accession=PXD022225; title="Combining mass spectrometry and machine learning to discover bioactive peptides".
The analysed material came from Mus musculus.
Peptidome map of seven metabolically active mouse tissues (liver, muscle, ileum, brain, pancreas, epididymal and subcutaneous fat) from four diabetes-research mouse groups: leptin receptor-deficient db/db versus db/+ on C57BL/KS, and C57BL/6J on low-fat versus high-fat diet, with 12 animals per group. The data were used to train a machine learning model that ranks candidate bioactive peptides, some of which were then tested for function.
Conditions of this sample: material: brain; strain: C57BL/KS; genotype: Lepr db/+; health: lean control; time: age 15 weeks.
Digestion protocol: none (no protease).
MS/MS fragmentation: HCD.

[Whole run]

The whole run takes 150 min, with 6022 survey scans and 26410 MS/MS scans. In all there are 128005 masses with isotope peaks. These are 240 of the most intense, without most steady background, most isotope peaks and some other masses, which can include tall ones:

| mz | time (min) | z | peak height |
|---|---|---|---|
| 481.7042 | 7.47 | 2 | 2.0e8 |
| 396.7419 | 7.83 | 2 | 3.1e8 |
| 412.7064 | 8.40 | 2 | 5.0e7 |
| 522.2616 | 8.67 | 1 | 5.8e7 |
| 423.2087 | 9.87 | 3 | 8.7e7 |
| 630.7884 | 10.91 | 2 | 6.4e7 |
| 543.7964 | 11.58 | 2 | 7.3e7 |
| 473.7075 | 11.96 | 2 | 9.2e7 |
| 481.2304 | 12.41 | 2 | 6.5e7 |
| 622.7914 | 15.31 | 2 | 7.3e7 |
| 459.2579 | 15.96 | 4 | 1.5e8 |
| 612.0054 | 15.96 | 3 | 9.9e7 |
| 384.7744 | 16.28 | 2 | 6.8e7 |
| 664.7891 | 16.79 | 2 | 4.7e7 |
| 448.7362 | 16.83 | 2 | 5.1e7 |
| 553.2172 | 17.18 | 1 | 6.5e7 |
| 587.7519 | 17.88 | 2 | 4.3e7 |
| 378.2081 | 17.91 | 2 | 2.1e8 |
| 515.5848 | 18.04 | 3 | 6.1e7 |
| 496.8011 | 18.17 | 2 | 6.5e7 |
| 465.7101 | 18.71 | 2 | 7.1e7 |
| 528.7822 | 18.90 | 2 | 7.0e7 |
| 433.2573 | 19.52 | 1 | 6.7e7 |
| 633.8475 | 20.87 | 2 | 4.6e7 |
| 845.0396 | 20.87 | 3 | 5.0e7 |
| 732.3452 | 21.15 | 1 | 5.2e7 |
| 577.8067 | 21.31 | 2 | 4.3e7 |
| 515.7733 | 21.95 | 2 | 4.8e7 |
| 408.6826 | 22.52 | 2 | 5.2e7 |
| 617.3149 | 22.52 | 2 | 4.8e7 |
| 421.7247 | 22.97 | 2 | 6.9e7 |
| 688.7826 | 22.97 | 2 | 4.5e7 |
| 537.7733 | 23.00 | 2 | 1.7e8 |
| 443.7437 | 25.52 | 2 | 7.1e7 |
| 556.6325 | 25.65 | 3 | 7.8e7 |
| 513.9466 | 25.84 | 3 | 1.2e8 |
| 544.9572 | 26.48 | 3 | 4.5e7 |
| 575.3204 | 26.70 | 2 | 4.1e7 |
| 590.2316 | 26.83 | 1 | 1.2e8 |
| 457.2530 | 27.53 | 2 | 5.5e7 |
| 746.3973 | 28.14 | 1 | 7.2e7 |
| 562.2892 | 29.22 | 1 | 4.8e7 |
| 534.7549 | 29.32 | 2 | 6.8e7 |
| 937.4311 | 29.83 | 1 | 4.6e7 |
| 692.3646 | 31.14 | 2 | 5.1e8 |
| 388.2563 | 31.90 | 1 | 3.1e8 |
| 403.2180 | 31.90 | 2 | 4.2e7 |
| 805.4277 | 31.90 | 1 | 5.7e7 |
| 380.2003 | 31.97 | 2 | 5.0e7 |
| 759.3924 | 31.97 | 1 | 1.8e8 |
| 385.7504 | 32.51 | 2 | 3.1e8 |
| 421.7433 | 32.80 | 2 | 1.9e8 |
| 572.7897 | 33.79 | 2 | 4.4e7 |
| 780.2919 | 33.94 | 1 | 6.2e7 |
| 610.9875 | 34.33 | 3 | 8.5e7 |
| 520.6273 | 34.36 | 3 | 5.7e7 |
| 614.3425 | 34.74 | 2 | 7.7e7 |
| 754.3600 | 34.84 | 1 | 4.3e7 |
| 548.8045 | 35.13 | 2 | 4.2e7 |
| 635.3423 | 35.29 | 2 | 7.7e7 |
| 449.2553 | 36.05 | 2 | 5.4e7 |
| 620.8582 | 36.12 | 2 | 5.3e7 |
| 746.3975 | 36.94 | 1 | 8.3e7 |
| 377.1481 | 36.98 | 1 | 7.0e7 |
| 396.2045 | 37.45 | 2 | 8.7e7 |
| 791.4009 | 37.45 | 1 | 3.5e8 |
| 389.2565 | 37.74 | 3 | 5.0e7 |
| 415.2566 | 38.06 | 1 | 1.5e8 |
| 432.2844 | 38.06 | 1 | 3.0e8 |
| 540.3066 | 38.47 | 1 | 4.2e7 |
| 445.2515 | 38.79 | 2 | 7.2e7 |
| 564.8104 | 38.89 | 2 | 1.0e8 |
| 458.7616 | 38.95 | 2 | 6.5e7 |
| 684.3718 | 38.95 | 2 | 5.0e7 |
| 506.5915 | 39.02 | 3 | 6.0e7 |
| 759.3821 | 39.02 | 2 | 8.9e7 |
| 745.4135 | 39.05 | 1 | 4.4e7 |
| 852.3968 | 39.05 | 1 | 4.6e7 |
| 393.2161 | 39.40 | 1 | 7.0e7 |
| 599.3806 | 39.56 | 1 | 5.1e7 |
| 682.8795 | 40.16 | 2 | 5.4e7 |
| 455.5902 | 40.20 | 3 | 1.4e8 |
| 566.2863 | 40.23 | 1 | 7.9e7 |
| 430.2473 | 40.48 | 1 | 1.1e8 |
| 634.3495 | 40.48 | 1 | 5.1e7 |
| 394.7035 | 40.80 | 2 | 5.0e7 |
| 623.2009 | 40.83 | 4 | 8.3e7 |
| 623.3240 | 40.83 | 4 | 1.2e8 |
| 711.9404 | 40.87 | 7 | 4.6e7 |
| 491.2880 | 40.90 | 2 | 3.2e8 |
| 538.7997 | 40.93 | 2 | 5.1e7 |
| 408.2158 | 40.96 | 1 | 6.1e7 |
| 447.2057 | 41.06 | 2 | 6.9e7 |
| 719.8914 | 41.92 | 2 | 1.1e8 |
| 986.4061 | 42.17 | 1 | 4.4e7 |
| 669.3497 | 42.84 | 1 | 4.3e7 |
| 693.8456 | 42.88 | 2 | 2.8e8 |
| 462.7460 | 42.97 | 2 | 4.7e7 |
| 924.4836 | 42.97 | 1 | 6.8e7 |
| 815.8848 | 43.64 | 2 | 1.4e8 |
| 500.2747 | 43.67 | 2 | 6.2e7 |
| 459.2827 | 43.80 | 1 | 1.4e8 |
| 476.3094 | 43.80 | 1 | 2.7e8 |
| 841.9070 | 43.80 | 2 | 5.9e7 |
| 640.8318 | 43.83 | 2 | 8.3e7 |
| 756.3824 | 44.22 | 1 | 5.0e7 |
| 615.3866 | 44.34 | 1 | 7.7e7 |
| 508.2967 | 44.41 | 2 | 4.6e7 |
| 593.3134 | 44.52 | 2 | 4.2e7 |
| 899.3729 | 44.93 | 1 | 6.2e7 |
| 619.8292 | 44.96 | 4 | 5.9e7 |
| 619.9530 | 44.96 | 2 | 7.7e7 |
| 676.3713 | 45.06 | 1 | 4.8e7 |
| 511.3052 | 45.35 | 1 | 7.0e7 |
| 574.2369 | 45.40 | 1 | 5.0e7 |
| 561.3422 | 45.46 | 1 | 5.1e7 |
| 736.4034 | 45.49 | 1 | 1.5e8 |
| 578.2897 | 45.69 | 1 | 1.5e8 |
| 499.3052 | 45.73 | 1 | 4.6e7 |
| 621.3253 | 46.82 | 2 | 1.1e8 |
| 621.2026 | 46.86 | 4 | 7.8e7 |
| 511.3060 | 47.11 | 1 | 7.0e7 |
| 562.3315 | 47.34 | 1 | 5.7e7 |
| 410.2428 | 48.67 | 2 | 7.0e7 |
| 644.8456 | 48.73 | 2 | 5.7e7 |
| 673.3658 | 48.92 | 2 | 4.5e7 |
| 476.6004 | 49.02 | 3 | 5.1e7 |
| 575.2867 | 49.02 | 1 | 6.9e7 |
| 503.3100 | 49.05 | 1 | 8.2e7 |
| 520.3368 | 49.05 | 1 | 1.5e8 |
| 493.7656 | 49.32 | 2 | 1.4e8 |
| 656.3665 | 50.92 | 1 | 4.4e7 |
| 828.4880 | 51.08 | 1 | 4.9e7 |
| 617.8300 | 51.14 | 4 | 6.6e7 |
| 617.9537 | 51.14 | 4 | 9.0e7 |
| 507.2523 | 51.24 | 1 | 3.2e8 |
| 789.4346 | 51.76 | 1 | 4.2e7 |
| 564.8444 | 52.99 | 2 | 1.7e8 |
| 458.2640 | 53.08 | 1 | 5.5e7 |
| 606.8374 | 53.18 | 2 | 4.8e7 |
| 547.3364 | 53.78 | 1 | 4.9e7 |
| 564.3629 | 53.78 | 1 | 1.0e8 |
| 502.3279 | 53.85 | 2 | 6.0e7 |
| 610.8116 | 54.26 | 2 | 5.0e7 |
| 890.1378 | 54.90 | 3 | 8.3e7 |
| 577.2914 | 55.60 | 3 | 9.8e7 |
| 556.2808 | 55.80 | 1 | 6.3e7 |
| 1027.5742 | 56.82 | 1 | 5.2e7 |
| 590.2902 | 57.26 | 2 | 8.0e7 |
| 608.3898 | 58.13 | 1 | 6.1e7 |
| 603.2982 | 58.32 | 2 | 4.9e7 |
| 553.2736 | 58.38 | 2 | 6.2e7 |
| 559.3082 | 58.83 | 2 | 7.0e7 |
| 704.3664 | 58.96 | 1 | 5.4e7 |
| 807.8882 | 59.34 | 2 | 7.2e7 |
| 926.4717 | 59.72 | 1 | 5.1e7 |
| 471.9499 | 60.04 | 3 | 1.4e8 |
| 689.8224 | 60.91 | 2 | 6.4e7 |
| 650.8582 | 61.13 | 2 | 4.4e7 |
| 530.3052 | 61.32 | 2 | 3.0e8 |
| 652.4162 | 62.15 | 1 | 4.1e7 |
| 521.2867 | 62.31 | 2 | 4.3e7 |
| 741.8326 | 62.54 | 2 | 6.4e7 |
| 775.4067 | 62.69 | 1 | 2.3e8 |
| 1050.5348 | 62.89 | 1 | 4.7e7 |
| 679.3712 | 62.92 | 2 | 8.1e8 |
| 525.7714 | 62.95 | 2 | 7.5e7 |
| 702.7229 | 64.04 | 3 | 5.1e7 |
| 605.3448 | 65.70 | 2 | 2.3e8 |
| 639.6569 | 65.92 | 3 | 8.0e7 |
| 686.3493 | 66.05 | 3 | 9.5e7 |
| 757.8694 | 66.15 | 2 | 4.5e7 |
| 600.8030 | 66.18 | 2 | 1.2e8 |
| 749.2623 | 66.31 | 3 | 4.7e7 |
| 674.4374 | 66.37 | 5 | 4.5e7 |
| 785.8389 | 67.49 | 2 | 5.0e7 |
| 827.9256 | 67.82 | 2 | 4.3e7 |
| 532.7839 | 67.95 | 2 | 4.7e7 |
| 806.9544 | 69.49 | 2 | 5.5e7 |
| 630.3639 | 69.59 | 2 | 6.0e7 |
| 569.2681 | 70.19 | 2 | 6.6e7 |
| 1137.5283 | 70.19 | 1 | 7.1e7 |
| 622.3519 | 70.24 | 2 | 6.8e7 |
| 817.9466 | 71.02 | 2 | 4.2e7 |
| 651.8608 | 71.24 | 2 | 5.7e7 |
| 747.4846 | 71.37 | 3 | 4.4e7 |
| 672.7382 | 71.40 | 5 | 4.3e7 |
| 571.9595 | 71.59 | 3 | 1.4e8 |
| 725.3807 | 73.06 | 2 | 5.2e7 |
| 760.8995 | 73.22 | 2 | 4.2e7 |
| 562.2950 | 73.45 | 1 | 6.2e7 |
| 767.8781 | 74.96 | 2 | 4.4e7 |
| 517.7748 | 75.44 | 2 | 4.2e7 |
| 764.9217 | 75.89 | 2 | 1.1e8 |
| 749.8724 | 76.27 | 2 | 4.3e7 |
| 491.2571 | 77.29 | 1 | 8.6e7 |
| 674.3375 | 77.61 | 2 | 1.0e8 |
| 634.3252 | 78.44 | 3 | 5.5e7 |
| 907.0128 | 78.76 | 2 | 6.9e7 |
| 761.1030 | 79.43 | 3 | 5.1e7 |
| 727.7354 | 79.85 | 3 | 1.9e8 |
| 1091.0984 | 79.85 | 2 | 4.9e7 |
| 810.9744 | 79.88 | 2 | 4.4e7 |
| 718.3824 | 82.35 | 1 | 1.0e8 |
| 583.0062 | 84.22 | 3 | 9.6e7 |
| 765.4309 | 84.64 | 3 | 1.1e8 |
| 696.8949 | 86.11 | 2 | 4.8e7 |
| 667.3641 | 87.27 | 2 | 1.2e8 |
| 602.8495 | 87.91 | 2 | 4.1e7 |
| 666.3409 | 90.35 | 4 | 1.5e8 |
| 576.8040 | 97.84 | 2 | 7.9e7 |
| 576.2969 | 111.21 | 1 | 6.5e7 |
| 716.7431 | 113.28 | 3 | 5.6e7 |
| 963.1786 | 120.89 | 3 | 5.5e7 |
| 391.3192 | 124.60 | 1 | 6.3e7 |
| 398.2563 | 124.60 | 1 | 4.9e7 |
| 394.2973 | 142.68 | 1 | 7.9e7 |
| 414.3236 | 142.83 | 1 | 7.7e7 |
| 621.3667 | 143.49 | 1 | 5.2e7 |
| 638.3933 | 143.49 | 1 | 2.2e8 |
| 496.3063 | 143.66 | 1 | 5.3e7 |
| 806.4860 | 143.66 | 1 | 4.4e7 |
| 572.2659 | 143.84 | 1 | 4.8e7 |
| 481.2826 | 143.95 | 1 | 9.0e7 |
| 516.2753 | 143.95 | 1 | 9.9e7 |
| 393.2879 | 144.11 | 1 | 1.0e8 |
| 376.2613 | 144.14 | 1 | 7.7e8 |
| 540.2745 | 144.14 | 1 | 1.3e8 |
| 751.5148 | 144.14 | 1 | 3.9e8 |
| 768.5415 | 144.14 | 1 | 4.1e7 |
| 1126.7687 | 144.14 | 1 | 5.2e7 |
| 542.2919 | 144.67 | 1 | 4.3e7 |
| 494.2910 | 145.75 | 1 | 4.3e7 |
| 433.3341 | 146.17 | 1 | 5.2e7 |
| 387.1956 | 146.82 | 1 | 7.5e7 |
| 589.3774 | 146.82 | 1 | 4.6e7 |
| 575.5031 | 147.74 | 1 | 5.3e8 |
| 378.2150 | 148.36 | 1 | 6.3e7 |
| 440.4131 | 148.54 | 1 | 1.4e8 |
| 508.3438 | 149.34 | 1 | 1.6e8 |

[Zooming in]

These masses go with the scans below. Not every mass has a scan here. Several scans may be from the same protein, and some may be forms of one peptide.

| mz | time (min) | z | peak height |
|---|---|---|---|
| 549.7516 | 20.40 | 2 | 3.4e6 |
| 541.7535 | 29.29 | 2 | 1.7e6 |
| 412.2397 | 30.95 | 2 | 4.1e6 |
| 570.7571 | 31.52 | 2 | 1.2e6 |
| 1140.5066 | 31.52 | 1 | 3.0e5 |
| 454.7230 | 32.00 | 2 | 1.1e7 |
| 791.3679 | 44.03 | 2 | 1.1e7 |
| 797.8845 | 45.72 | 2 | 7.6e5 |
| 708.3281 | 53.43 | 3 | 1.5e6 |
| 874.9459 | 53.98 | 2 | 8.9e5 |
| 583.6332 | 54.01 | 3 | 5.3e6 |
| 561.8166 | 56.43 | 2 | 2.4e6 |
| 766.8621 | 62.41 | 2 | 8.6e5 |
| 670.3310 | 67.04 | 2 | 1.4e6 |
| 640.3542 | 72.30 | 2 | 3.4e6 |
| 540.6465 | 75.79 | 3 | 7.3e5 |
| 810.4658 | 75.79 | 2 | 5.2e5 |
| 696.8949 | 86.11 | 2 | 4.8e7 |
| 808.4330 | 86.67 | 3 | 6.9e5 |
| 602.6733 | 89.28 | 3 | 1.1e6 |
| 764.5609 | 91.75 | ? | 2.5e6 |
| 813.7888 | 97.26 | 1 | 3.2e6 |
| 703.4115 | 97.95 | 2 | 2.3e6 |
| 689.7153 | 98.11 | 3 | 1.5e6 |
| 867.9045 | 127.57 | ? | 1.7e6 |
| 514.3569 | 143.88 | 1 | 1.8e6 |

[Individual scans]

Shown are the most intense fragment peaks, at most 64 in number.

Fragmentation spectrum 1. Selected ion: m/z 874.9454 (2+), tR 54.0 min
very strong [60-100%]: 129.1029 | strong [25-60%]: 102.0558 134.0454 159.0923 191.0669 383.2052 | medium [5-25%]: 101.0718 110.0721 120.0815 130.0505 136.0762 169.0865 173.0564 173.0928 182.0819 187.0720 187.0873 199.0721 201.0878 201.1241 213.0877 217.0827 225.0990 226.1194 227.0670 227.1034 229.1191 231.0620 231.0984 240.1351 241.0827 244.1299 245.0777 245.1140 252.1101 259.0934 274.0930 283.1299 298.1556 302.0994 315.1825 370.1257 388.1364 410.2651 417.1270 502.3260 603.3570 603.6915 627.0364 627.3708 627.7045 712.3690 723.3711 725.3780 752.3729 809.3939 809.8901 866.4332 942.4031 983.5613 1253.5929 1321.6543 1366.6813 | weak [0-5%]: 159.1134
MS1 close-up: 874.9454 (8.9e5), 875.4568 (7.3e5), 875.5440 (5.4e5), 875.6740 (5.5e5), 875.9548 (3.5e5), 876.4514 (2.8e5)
Peaks accounted for:
102.0558 immonium E
383.2052 y3
159.0923 immonium W
110.0721 immonium H
1366.6813 b13
1321.6543 y13
752.3729 b14^2
809.8901 b15^2+i
809.3939 b15^2
866.4332 prec-NH3^2
229.1191 y2-NH3
725.3780 y14^2
1253.5929 b12
Candidate: [+42.0106]-AWKSGGASHSELIHNL [0.90]
Protein: Protein-L-isoaspartate(D-aspartate) O-methyltransferase (Pcmt1, P23506)

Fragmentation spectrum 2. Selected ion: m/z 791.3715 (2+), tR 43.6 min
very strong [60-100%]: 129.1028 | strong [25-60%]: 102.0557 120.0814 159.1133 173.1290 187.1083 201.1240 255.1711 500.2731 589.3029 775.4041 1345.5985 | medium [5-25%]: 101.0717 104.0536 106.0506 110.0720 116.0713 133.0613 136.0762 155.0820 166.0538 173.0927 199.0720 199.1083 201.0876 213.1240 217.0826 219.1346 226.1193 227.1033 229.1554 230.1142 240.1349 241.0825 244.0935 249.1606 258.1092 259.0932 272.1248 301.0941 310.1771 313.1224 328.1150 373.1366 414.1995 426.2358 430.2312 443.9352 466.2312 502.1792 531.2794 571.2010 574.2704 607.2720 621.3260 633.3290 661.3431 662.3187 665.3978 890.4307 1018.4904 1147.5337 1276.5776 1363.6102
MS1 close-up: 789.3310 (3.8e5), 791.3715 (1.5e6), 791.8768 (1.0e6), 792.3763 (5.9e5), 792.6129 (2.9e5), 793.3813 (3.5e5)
Peaks accounted for:
201.1240 y2-H2O
187.1083 b2
775.4041 b7
159.1133 a2
102.0557 immonium E
1345.5985 b12-H2O
219.1346 y2
1363.6102 b12
890.4307 b8
1018.4904 b9
1147.5337 b10
101.0717 immonium Q
662.3187 b6
1276.5776 b11
106.0506 y1
373.1366 internal-DQE
104.0536 immonium M
574.2704 b10^2
531.2794 b5
502.1792 internal-DQEE
Candidate: SVKTDMIDQEESIS [0.99]
Protein: Translin-associated protein X (Tsnax, Q9QZE7)

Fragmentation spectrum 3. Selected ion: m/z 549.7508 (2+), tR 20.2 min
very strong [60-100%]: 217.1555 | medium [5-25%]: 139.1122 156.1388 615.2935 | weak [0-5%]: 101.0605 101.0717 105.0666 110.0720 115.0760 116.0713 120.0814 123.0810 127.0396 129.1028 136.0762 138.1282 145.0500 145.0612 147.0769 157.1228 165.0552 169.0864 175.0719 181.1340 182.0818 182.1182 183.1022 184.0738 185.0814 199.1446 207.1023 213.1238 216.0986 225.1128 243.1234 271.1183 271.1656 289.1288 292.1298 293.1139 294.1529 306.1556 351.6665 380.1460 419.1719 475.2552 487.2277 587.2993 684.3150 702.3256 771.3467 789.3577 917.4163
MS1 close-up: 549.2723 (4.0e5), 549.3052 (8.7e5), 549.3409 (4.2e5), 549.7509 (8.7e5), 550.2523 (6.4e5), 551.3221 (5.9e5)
Peaks accounted for:
615.2935 b5
136.0762 immonium Y
182.0818 y1
101.0717 immonium Q
702.3256 b6
293.1139 y2-NH3
351.6665 b6^2
292.1298 y2-H2O
917.4163 b8
789.3577 b7
380.1460 y3-NH3
419.1719 b3
587.2993 a5
771.3467 b7-H2O
684.3150 b6-H2O
Candidate: M[+15.9949]RDPVSSQY [0.90]
Protein: Protein AF1q (Mllt11, P97783)

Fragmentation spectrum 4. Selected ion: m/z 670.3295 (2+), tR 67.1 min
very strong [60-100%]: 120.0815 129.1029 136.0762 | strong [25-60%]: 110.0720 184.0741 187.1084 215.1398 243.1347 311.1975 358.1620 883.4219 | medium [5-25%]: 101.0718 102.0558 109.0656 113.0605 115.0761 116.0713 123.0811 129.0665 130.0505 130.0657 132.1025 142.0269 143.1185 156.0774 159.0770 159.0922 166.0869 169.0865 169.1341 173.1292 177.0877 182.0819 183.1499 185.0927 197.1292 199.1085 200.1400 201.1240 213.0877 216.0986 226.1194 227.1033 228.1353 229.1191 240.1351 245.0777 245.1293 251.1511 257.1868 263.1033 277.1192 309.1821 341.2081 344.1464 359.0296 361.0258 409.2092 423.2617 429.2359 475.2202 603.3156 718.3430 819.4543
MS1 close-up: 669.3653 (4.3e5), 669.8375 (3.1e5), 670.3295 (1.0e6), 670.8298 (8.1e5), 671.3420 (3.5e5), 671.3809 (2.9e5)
Peaks accounted for:
120.0815 immonium F
358.1620 b3
883.4219 y7
243.1347 b2
215.1398 a2
102.0558 immonium E
166.0869 y1
475.2202 internal-PFTE
603.3156 internal-PFTEK
344.1464 internal-EDV
409.2092 y3
718.3430 internal-PFTEKD
263.1033 y2-H2O
Candidate: IEDVPFTEKDF [0.80]
Protein: Ribonuclease kappa (Rnasek, Q8K3C0), if the peptide is right

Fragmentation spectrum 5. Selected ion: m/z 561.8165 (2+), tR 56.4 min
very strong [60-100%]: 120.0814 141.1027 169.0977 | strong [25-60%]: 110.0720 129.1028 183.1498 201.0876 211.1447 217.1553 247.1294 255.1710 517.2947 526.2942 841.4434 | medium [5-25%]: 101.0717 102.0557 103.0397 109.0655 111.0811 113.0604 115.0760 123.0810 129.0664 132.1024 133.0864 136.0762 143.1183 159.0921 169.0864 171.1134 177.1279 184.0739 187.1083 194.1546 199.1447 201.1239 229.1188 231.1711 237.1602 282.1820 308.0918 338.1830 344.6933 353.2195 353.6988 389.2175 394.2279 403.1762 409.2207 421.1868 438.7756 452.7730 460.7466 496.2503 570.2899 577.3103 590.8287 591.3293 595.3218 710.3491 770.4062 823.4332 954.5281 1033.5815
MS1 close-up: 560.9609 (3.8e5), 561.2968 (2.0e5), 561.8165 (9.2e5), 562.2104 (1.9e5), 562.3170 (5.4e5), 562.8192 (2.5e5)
Peaks accounted for:
169.0977 b2
141.1027 a2
841.4434 y8
110.0720 immonium H
526.2942 y10^2
247.1294 y2
282.1820 b3
954.5281 y9
570.2899 y5
132.1024 y1
823.4332 y8-H2O
409.2207 internal-ASIH
770.4062 y7
353.2195 b4
389.2175 b8^2
338.1830 internal-SIH
229.1188 y2-H2O
Candidate: APIASIHSVDL [0.99]
Protein: Protein AF1q (Mllt11, P97783)

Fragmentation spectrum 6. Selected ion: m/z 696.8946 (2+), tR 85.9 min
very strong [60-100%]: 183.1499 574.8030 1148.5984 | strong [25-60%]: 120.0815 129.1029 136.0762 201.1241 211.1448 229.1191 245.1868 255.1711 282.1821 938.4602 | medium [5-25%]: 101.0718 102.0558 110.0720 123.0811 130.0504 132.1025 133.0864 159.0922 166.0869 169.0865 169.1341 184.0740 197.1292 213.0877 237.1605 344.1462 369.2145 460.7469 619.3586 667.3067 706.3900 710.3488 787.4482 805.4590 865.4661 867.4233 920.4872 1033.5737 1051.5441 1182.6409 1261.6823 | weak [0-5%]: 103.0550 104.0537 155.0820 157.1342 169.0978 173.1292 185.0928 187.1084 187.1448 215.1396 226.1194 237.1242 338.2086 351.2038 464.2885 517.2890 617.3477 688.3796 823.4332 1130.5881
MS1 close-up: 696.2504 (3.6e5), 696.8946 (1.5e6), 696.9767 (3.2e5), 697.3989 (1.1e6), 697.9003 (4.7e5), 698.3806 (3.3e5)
Peaks accounted for:
574.8030 b11^2
183.1499 a2
1148.5984 b11
211.1448 b2
245.1868 y2
201.1241 internal-SI
229.1191 internal-DL
282.1821 b3
132.1025 y1
110.0720 immonium H
460.7469 b9^2
619.3586 b6
920.4872 b9
344.1462 internal-DLD
1182.6409 y11
805.4590 b8
369.2145 b4
706.3900 b7
1261.6823 b12
1033.5737 b10
787.4482 b8-H2O
173.1292 internal-SI-CO
464.2885 b5-H2O
688.3796 prec-NH3^2
517.2890 b10^2
351.2038 b4-H2O
169.0978 internal-SV-H2O
187.1084 internal-SV
1130.5881 b11-H2O
Candidate: PIASIHSVDLDLL [0.99]
Protein: Protein AF1q (Mllt11, P97783)

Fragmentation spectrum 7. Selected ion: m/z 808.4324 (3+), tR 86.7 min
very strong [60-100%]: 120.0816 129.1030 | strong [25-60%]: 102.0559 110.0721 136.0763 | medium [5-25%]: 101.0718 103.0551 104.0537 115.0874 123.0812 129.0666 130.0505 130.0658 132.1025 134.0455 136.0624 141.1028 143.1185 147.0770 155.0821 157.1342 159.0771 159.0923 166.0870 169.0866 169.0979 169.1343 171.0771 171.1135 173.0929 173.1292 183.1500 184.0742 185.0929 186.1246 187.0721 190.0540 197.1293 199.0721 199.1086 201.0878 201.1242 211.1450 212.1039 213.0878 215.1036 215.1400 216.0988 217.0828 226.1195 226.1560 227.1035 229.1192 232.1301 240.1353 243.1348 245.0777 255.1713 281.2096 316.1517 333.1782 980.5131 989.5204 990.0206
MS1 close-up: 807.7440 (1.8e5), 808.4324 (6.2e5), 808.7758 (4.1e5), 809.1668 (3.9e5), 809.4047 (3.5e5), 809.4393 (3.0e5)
Peaks accounted for:
102.0559 immonium E
110.0721 immonium H
232.1301 y2
215.1036 y2-NH3
990.0206 b19^2+i
333.1782 y3
989.5204 b19^2
316.1517 y3-NH3
980.5131 b19-H2O^2
Candidate: GNSGKVIGIDHIKELVDDSITNV [0.60]
Protein: Protein-L-isoaspartate(D-aspartate) O-methyltransferase (Pcmt1, P23506), if the peptide is right

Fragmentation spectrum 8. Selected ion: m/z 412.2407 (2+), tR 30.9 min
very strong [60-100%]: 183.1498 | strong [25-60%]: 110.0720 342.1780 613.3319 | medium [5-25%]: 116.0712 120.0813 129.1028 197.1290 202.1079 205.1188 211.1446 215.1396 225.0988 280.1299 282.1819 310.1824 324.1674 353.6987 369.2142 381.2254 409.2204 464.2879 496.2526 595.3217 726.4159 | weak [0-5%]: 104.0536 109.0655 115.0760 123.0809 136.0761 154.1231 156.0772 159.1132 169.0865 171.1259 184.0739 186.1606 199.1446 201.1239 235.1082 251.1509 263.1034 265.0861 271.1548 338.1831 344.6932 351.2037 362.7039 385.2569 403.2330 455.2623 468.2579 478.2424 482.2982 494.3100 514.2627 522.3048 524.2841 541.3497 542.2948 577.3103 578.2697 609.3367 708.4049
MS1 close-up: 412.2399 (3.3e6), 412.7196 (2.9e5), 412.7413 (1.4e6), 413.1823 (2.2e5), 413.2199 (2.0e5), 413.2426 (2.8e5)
Against scan 6, the neutral mass is about 569.31 Da lighter. Shared peaks include that scan's b2, b3 and b4. Shifted by that mass: that scan's y11 to 613.3319 (y6 here).
Peaks accounted for:
183.1498 a2
110.0720 immonium H
613.3319 y6
342.1780 y3
211.1446 b2
409.2204 internal-ASIH
726.4159 y7
324.1674 y3-H2O
595.3217 y6-H2O
205.1188 y2
310.1824 b6^2
225.0988 internal-HS
353.6987 b7^2
282.1819 b3
464.2879 b5-H2O
369.2142 b4
542.2948 y5
338.1831 internal-SIH
351.2037 b4-H2O
251.1509 internal-IH
708.4049 y7-H2O
403.2330 prec-H2O^2
455.2623 y4
344.6932 b7-H2O^2
524.2841 y5-H2O
201.1239 internal-SI
482.2982 b5
Candidate: PIASIHSV [0.99]
Protein: Protein AF1q (Mllt11, P97783)

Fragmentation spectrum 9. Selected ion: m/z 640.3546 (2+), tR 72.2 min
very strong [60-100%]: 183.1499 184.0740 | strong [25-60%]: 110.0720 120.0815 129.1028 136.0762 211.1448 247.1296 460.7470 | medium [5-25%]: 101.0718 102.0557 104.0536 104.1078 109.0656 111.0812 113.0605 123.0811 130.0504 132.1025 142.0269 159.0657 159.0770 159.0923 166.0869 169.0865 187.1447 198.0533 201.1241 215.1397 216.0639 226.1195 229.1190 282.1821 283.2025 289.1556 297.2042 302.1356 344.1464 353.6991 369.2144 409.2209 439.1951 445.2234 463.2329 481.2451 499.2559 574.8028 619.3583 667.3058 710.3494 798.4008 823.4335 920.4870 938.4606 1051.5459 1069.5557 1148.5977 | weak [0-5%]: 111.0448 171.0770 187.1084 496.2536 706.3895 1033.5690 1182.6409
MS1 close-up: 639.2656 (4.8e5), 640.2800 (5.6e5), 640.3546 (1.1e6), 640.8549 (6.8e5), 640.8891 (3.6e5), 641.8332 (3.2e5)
Relative to scan 6, this peptide measures about 113.08 Da lighter. Shared peaks include scan 6's b6, b7, b9, b9^2, b10, b11, b11^2 and y1. Moved by the same mass: scan 6's y11 to 1069.5557 (y10 here).
Peaks accounted for:
183.1499 a2
211.1448 b2
460.7470 b9^2
110.0720 immonium H
247.1296 y2
132.1025 y1
201.1241 internal-SI
574.8028 b11^2
1069.5557 y10
229.1190 y2-H2O
920.4870 b9
282.1821 b3
1148.5977 b11
1051.5459 y10-H2O
353.6991 b7^2
619.3583 b6
344.1464 internal-DLD
798.4008 y7
302.1356 internal-SVD
369.2144 b4
439.1951 internal-HSVD
409.2209 internal-ASIH
159.0770 internal-AS
187.1084 internal-SV
706.3895 b7
1182.6409 y11
1033.5690 b10
Candidate: PIASIHSVDLDL [0.99]
Protein: Protein AF1q (Mllt11, P97783)

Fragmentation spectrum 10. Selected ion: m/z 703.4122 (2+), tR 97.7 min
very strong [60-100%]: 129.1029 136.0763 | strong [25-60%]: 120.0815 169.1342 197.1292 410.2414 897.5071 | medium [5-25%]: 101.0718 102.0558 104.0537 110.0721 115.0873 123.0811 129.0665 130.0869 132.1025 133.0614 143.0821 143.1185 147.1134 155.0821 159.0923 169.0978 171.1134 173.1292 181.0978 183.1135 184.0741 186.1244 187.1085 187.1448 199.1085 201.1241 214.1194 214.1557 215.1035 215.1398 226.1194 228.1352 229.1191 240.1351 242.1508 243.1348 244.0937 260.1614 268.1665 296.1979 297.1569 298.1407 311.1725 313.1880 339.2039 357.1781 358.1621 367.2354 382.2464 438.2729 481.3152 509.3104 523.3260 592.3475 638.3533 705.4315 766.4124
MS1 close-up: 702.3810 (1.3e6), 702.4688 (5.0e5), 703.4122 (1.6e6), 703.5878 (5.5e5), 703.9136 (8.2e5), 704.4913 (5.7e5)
Peaks accounted for:
410.2414 b5
897.5071 y8
509.3104 b6
297.1569 internal-PQA
296.1979 internal-PVV
143.0821 b2
101.0718 immonium Q
242.1508 y2-H2O
243.1348 y2-NH3
638.3533 internal-PQALID
523.3260 internal-PQALI
382.2464 a5
268.1665 internal-APV
214.1194 b3
367.2354 internal-APVV
115.0873 a2
358.1621 y3-NH3
481.3152 a6
339.2039 internal-AAPV
311.1725 b4
240.1351 internal-AAP
132.1025 y1
186.1244 a3
260.1614 y2
357.1781 y3-H2O
592.3475 internal-PVVPQA
313.1880 internal-QAL
Candidate: AAAPVVPQALIDQL [0.99]
Protein: Protein-L-isoaspartate(D-aspartate) O-methyltransferase (Pcmt1, P23506)

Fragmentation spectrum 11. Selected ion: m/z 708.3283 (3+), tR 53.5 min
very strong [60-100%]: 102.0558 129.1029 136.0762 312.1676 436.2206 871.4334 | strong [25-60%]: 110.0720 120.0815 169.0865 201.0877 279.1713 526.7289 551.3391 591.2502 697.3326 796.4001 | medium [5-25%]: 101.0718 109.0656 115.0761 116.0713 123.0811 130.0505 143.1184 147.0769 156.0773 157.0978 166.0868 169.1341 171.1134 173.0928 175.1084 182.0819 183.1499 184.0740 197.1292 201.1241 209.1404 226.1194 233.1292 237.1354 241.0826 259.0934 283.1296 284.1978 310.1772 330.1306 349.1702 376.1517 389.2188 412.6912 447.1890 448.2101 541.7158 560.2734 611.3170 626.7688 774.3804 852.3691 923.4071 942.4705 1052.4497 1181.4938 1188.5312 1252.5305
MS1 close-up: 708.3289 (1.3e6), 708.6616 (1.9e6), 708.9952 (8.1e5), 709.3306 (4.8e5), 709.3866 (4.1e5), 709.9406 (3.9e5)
Peaks accounted for:
129.1029 a2
436.2206 y8^2
871.4334 y8
312.1676 y3
136.0762 immonium Y
102.0558 immonium E
110.0720 immonium H
201.0877 internal-AE
697.3326 internal-PYDAIH
591.2502 b11^2
526.7289 b10^2
237.1354 internal-HV
447.1890 internal-APYD
1252.5305 b12
330.1306 internal-AEE
774.3804 y7
376.1517 internal-PYD
259.0934 internal-EE
923.4071 b9
611.3170 y6
852.3691 b8
173.0928 internal-AE-CO
942.4705 y9
1181.4938 b11
1052.4497 b10
241.0826 internal-EE-H2O
560.2734 internal-PYDAI
157.0978 b2
175.1084 y2
626.7688 b12^2
209.1404 internal-HV-CO
1188.5312 b12-CH4SO
Candidate: VGDGRM[+15.9949]GYAEEAPYDAIHVG [0.99]
Protein: Protein-L-isoaspartate(D-aspartate) O-methyltransferase (Pcmt1, P23506)

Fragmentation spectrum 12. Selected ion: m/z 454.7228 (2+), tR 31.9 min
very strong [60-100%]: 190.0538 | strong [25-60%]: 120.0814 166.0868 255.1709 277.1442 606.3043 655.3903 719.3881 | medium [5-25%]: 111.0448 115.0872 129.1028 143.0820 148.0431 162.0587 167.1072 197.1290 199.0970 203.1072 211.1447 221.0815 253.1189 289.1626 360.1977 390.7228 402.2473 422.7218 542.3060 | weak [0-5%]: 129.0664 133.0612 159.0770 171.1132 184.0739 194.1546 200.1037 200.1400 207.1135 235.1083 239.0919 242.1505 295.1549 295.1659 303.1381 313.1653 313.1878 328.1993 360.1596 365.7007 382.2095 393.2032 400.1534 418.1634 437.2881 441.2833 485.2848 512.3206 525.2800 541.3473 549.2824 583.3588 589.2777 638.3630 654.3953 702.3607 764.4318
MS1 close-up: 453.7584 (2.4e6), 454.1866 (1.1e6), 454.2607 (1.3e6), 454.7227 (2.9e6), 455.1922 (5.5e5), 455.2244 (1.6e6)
Peaks accounted for:
190.0538 b1
719.3881 y7
422.7218 prec-CH4SO^2
162.0587 a1
360.1977 y7^2
549.2824 y5
360.1596 b3
702.3607 y7-NH3
235.1083 y2
Candidate: [+42.0106]-M[+15.9949]VAGTRCL [0.75]
Protein: Bone morphogenetic protein 2 (Bmp2, P21274), if the peptide is right

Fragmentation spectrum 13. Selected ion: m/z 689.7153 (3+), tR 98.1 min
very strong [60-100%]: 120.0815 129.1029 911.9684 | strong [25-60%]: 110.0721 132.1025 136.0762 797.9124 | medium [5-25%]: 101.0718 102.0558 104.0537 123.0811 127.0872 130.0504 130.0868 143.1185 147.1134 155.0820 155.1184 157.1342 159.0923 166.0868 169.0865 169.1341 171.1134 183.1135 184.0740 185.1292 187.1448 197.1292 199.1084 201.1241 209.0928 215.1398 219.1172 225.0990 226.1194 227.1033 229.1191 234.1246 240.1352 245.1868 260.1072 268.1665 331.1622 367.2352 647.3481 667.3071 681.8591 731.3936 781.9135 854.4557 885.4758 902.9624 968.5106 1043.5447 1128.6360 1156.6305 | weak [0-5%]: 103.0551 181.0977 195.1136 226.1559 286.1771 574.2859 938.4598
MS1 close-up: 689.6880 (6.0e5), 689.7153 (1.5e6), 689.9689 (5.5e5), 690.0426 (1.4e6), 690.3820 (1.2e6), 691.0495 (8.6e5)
Relative to scan 6, this peptide measures about 674.35 Da heavier. Recurring here: scan 6's y1 and y2. Moved by the same mass, divided by the ion's charge: that scan's b2 to 885.4758 (b7 here), b4 to 1043.5447 (b9 here), b9^2 to 797.9124 (b14^2 here), b10^2 to 854.4557 (b15^2 here), b11^2 to 911.9684 (b16^2 here).
Peaks accounted for:
911.9684 b16^2
120.0815 immonium F
132.1025 y1
110.0721 immonium H
797.9124 b14^2
201.1241 internal-SI
1156.6305 b10
245.1868 y2
647.3481 b11^2
229.1191 internal-DL
234.1246 a2
731.3936 b13-H2O^2
225.0990 internal-HS
681.8591 b12-H2O^2
159.0923 immonium W
854.4557 b15^2
1128.6360 a10
902.9624 b16-H2O^2
968.5106 b17^2
183.1135 internal-SI-H2O
885.4758 b7
185.1292 internal-IA
1043.5447 b9
157.1342 internal-IA-CO
Candidate: NFWRAPIASIHSVDLDLL [0.90]
Protein: Protein AF1q (Mllt11, P97783)

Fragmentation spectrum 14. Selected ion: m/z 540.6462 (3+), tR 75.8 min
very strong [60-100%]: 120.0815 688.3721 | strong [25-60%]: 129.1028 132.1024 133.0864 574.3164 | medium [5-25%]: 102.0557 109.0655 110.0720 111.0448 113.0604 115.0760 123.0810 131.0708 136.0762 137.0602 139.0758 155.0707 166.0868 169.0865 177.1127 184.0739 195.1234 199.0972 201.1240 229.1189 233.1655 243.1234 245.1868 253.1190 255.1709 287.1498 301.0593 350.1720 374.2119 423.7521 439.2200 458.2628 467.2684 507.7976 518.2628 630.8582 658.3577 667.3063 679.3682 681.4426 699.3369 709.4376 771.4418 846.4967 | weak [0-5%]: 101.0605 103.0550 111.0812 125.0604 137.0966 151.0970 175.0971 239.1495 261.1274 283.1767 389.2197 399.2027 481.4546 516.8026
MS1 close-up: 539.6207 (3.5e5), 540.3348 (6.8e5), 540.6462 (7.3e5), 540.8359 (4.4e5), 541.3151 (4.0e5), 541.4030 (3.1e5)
Relative to scan 6, this peptide measures about 227.14 Da heavier. The peaks in common include scan 6's y1 and y2. Moved by the same mass, divided by the ion's charge: scan 6's b6 to 846.4967 (b8 here), b9^2 to 574.3164 (b11^2 here), b10^2 to 630.8582 (b12^2 here), b11^2 to 688.3721 (b13^2 here).
Peaks accounted for:
688.3721 b13^2
574.3164 b11^2
132.1024 y1
110.0720 immonium H
467.2684 b9^2
709.4376 b7
423.7521 b8^2
458.2628 b9-H2O^2
507.7976 b10-H2O^2
245.1868 y2
630.8582 b12^2
846.4967 b8
681.4426 a7
679.3682 b13-H2O^2
516.8026 b10^2
Candidate: RAPIASIHSVDLDLL [0.99]
Protein: Protein AF1q (Mllt11, P97783)

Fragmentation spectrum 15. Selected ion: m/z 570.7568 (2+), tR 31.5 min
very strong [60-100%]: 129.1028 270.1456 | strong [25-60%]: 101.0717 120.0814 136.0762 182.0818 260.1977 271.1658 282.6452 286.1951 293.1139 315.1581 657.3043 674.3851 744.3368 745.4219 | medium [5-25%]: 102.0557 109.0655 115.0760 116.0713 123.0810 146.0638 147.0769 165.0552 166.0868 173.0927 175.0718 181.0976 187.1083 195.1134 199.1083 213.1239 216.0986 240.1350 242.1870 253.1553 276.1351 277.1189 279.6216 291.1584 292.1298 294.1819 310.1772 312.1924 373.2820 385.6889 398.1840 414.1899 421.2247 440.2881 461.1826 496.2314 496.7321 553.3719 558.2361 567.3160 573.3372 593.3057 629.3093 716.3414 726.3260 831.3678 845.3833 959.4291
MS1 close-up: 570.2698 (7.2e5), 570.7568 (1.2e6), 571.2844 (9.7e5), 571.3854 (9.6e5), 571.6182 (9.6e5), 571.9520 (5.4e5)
Against scan 3, the neutral mass is about 42.01 Da heavier. Shared peaks include that scan's y1. Moved by the same mass: scan 3's b3 to 461.1826, b5 to 657.3043, b6 to 744.3368, b7 to 831.3678, b8 to 959.4291.
Peaks accounted for:
657.3043 b5
136.0762 immonium Y
182.0818 y1
101.0717 immonium Q
293.1139 y2-NH3
744.3368 b6
292.1298 y2-H2O
716.3414 a6
461.1826 b3
593.3057 b5-CH4SO
629.3093 a5
959.4291 b8
831.3678 b7
726.3260 b6-H2O
558.2361 b4
279.6216 b4^2
Candidate: [+42.0106]-M[+15.9949]RDPVSSQY [0.99]
Protein: Protein AF1q (Mllt11, P97783)

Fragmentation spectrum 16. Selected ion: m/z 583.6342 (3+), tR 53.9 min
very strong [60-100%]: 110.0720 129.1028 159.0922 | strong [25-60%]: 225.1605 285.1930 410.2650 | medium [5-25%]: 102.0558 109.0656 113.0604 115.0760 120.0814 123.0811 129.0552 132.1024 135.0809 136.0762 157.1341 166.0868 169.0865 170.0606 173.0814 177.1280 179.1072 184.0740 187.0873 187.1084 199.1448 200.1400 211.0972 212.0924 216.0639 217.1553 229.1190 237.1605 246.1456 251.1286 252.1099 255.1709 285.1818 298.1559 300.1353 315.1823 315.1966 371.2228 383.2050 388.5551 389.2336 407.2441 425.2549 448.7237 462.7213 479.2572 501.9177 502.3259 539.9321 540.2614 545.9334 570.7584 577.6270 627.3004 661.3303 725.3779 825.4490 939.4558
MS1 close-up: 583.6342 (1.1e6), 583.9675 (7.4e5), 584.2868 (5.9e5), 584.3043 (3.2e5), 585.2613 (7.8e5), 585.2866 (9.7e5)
Peaks accounted for:
110.0720 immonium H
159.0922 immonium W
383.2050 y3
661.3303 y13^2
246.1456 y2
229.1190 y2-NH3
627.3004 b12^2
570.7584 b11^2
725.3779 y14^2
825.4490 y7
132.1024 y1
577.6270 prec-H2O^3
462.7213 b9^2
300.1353 b2
102.0558 immonium E
Candidate: [+42.0106]-AWKSGGASHSELIHNL [0.99]
Protein: Protein-L-isoaspartate(D-aspartate) O-methyltransferase (Pcmt1, P23506)

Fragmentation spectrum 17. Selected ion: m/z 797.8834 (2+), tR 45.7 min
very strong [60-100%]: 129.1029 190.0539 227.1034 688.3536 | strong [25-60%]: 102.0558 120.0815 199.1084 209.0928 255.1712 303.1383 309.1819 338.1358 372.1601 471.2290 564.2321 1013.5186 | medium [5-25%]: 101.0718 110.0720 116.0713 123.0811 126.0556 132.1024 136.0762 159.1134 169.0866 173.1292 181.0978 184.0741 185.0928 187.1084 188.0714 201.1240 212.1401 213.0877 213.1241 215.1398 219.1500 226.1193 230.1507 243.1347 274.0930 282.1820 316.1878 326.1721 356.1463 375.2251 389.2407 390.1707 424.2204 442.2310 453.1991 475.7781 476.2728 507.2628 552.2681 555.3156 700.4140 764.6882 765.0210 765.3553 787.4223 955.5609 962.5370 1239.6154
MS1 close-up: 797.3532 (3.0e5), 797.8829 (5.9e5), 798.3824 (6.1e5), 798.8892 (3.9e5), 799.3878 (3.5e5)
Peaks accounted for:
227.1034 b2
688.3536 y6
102.0558 a1
1013.5186 y9
209.0928 b2-H2O
199.1084 a2
564.2321 b5-H2O
338.1358 b3-H2O
326.1721 internal-PEV
442.2310 internal-PDTK
356.1463 b3
1239.6154 y11
476.2728 y4
555.3156 internal-PDTKL
787.4223 y7
507.2628 y9^2
375.2251 y3
453.1991 b4
552.2681 internal-PEPEV
Candidate: EPEPEPEVPDTKLD [0.99]
Protein: Small ribosomal subunit protein uS5m (Mrps5, Q99N87)

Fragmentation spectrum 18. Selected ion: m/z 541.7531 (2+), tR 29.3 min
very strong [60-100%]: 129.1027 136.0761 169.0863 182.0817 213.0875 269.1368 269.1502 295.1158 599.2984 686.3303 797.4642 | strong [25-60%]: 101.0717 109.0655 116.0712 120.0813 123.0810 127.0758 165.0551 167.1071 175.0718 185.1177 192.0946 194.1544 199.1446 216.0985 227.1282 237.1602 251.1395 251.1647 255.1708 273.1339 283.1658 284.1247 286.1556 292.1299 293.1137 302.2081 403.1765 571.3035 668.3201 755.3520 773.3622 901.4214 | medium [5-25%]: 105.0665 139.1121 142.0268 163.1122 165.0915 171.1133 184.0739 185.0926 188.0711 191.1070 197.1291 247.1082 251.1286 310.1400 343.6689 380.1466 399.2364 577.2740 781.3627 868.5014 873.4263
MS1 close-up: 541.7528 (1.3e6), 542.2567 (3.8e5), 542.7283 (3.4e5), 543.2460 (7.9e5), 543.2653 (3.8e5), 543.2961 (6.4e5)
Compared with scan 3, the neutral mass is about 16.00 Da lighter. Shared peaks include that scan's y1. Shifted by that mass, divided by the ion's charge: that scan's b3 to 403.1765, b5 to 599.2984, b6 to 686.3303, b6^2 to 343.6689, b7 to 773.3622.
Peaks accounted for:
599.2984 b5
182.0817 y1
136.0761 immonium Y
686.3303 b6
901.4214 b8
293.1137 y2-NH3
101.0717 immonium Q
571.3035 a5
292.1299 y2-H2O
668.3201 b6-H2O
773.3622 b7
755.3520 b7-H2O
403.1765 b3
873.4263 a8
343.6689 b6^2
310.1400 y2
380.1466 y3-NH3
Candidate: MRDPVSSQY [0.99]
Protein: Protein AF1q (Mllt11, P97783)

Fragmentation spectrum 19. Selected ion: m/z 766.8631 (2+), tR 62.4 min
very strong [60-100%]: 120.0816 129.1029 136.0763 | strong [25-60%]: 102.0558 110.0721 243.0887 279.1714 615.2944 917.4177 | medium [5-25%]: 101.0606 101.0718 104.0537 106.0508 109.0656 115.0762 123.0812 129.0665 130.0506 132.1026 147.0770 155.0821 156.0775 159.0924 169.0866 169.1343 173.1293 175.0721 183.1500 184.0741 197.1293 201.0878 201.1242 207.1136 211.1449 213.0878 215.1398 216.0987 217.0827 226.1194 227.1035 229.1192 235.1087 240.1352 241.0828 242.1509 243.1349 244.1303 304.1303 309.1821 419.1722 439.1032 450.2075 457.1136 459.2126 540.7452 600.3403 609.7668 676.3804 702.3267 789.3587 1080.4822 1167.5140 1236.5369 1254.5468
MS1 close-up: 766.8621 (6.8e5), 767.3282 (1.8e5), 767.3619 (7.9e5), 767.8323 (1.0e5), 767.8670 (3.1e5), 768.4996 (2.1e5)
Compared with scan 3, this peptide measures about 434.22 Da heavier. Shared peaks include scan 3's b3, b5, b6, b7 and b8.
Peaks accounted for:
120.0816 immonium F
136.0763 immonium Y
279.1714 y2
615.2944 b5
917.4177 b8
101.0718 immonium Q
132.1026 y1
540.7452 b9^2
702.3267 b6
459.2126 b8^2
1080.4822 b9
1236.5369 b11-H2O
104.0537 immonium M
1254.5468 b11
450.2075 b8-H2O^2
789.3587 b7
1167.5140 b10
419.1722 b3
Candidate: M[+15.9949]RDPVSSQYSSFL [0.99]
Protein: Protein AF1q (Mllt11, P97783)

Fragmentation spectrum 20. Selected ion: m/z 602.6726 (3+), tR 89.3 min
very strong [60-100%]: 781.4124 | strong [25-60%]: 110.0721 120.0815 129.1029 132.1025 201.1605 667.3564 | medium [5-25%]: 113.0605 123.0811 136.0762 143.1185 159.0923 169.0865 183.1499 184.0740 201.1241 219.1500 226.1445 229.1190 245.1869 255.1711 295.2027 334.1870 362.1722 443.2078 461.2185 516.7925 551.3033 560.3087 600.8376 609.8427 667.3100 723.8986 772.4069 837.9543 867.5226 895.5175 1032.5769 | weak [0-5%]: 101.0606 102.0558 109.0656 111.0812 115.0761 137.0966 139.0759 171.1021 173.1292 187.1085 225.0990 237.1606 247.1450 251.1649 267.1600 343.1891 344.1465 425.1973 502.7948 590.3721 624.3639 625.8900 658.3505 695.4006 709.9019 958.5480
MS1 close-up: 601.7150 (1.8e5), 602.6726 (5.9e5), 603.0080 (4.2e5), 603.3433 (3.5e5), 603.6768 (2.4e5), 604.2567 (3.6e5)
Relative to scan 14, the neutral mass is about 186.08 Da heavier. Recurring here: scan 14's y1 and y2. Moved by the same mass, divided by the ion's charge: scan 14's b7 to 895.5175 (b8 here), b8 to 1032.5769 (b9 here), b8^2 to 516.7925 (b9^2 here), b9^2 to 560.3087 (b10^2 here), b10^2 to 609.8427 (b11^2 here).
Peaks accounted for:
781.4124 b14^2
132.1025 y1
667.3564 b12^2
110.0721 immonium H
895.5175 b8
560.3087 b10^2
516.7925 b9^2
245.1869 y2
600.8376 b11-H2O^2
551.3033 b10-H2O^2
723.8986 b13^2
772.4069 b14-H2O^2
201.1241 internal-SI
229.1190 internal-DL
609.8427 b11^2
837.9543 b15^2
867.5226 a8
1032.5769 b9
159.0923 immonium W
624.3639 b5
187.1085 internal-SV
695.4006 b6
344.1465 internal-DLD
658.3505 b12-H2O^2
343.1891 b2
173.1292 internal-SI-CO
225.0990 internal-HS
Candidate: WRAPIASIHSVDLDLL [0.99]
Protein: Protein AF1q (Mllt11, P97783)

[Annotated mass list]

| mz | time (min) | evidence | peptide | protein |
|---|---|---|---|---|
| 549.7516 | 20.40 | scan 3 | M[+15.9949]RDPVSSQY | Mllt11 |
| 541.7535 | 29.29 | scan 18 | MRDPVSSQY | Mllt11 |
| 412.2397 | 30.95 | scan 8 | PIASIHSV | Mllt11 |
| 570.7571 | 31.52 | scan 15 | [+42.0106]-M[+15.9949]RDPVSSQY | Mllt11 |
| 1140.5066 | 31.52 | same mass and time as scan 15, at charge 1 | [+42.0106]-M[+15.9949]RDPVSSQY | Mllt11 |
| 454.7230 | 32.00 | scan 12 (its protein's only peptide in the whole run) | [+42.0106]-M[+15.9949]VAGTRCL (uncertain) | Bmp2, if the peptide is right (rests on one peptide) |
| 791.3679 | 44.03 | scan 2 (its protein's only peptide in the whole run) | SVKTDMIDQEESIS | Tsnax (rests on one peptide) |
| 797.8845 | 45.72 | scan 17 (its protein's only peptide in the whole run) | EPEPEPEVPDTKLD | Mrps5 (rests on one peptide) |
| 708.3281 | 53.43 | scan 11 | VGDGRM[+15.9949]GYAEEAPYDAIHVG | Pcmt1 |
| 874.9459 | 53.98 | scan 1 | [+42.0106]-AWKSGGASHSELIHNL | Pcmt1 |
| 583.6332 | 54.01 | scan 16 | [+42.0106]-AWKSGGASHSELIHNL | Pcmt1 |
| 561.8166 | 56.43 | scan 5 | APIASIHSVDL | Mllt11 |
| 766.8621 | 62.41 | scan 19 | M[+15.9949]RDPVSSQYSSFL | Mllt11 |
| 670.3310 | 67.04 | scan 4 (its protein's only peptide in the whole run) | IEDVPFTEKDF (uncertain) | Rnasek, if the peptide is right (rests on one peptide) |
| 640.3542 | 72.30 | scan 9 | PIASIHSVDLDL | Mllt11 |
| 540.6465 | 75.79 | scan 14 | RAPIASIHSVDLDLL | Mllt11 |
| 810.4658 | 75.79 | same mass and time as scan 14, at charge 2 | RAPIASIHSVDLDLL | Mllt11 |
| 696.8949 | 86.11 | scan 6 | PIASIHSVDLDLL | Mllt11 |
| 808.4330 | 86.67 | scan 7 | GNSGKVIGIDHIKELVDDSITNV (uncertain) | Pcmt1, if the peptide is right |
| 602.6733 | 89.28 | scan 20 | WRAPIASIHSVDLDLL | Mllt11 |
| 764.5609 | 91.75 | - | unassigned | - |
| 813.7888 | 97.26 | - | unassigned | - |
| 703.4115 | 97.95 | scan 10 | AAAPVVPQALIDQL | Pcmt1 |
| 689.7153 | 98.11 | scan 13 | NFWRAPIASIHSVDLDLL | Mllt11 |
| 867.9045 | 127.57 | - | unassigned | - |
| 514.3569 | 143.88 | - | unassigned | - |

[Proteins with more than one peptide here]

- Scans 1, 10, 11 and 16: 3 peptides of Protein-L-isoaspartate(D-aspartate) O-methyltransferase (Pcmt1, P23506). These scans cover residues 2-17 and 140-173 of its 227 residues. Scan 7 may belong here too.
- Scans 3, 5, 6, 8, 9, 13, 14, 15, 18, 19 and 20: 9 peptides of Protein AF1q (Mllt11, P97783). These scans cover residues 1-13 and 73-90 of its 90 residues.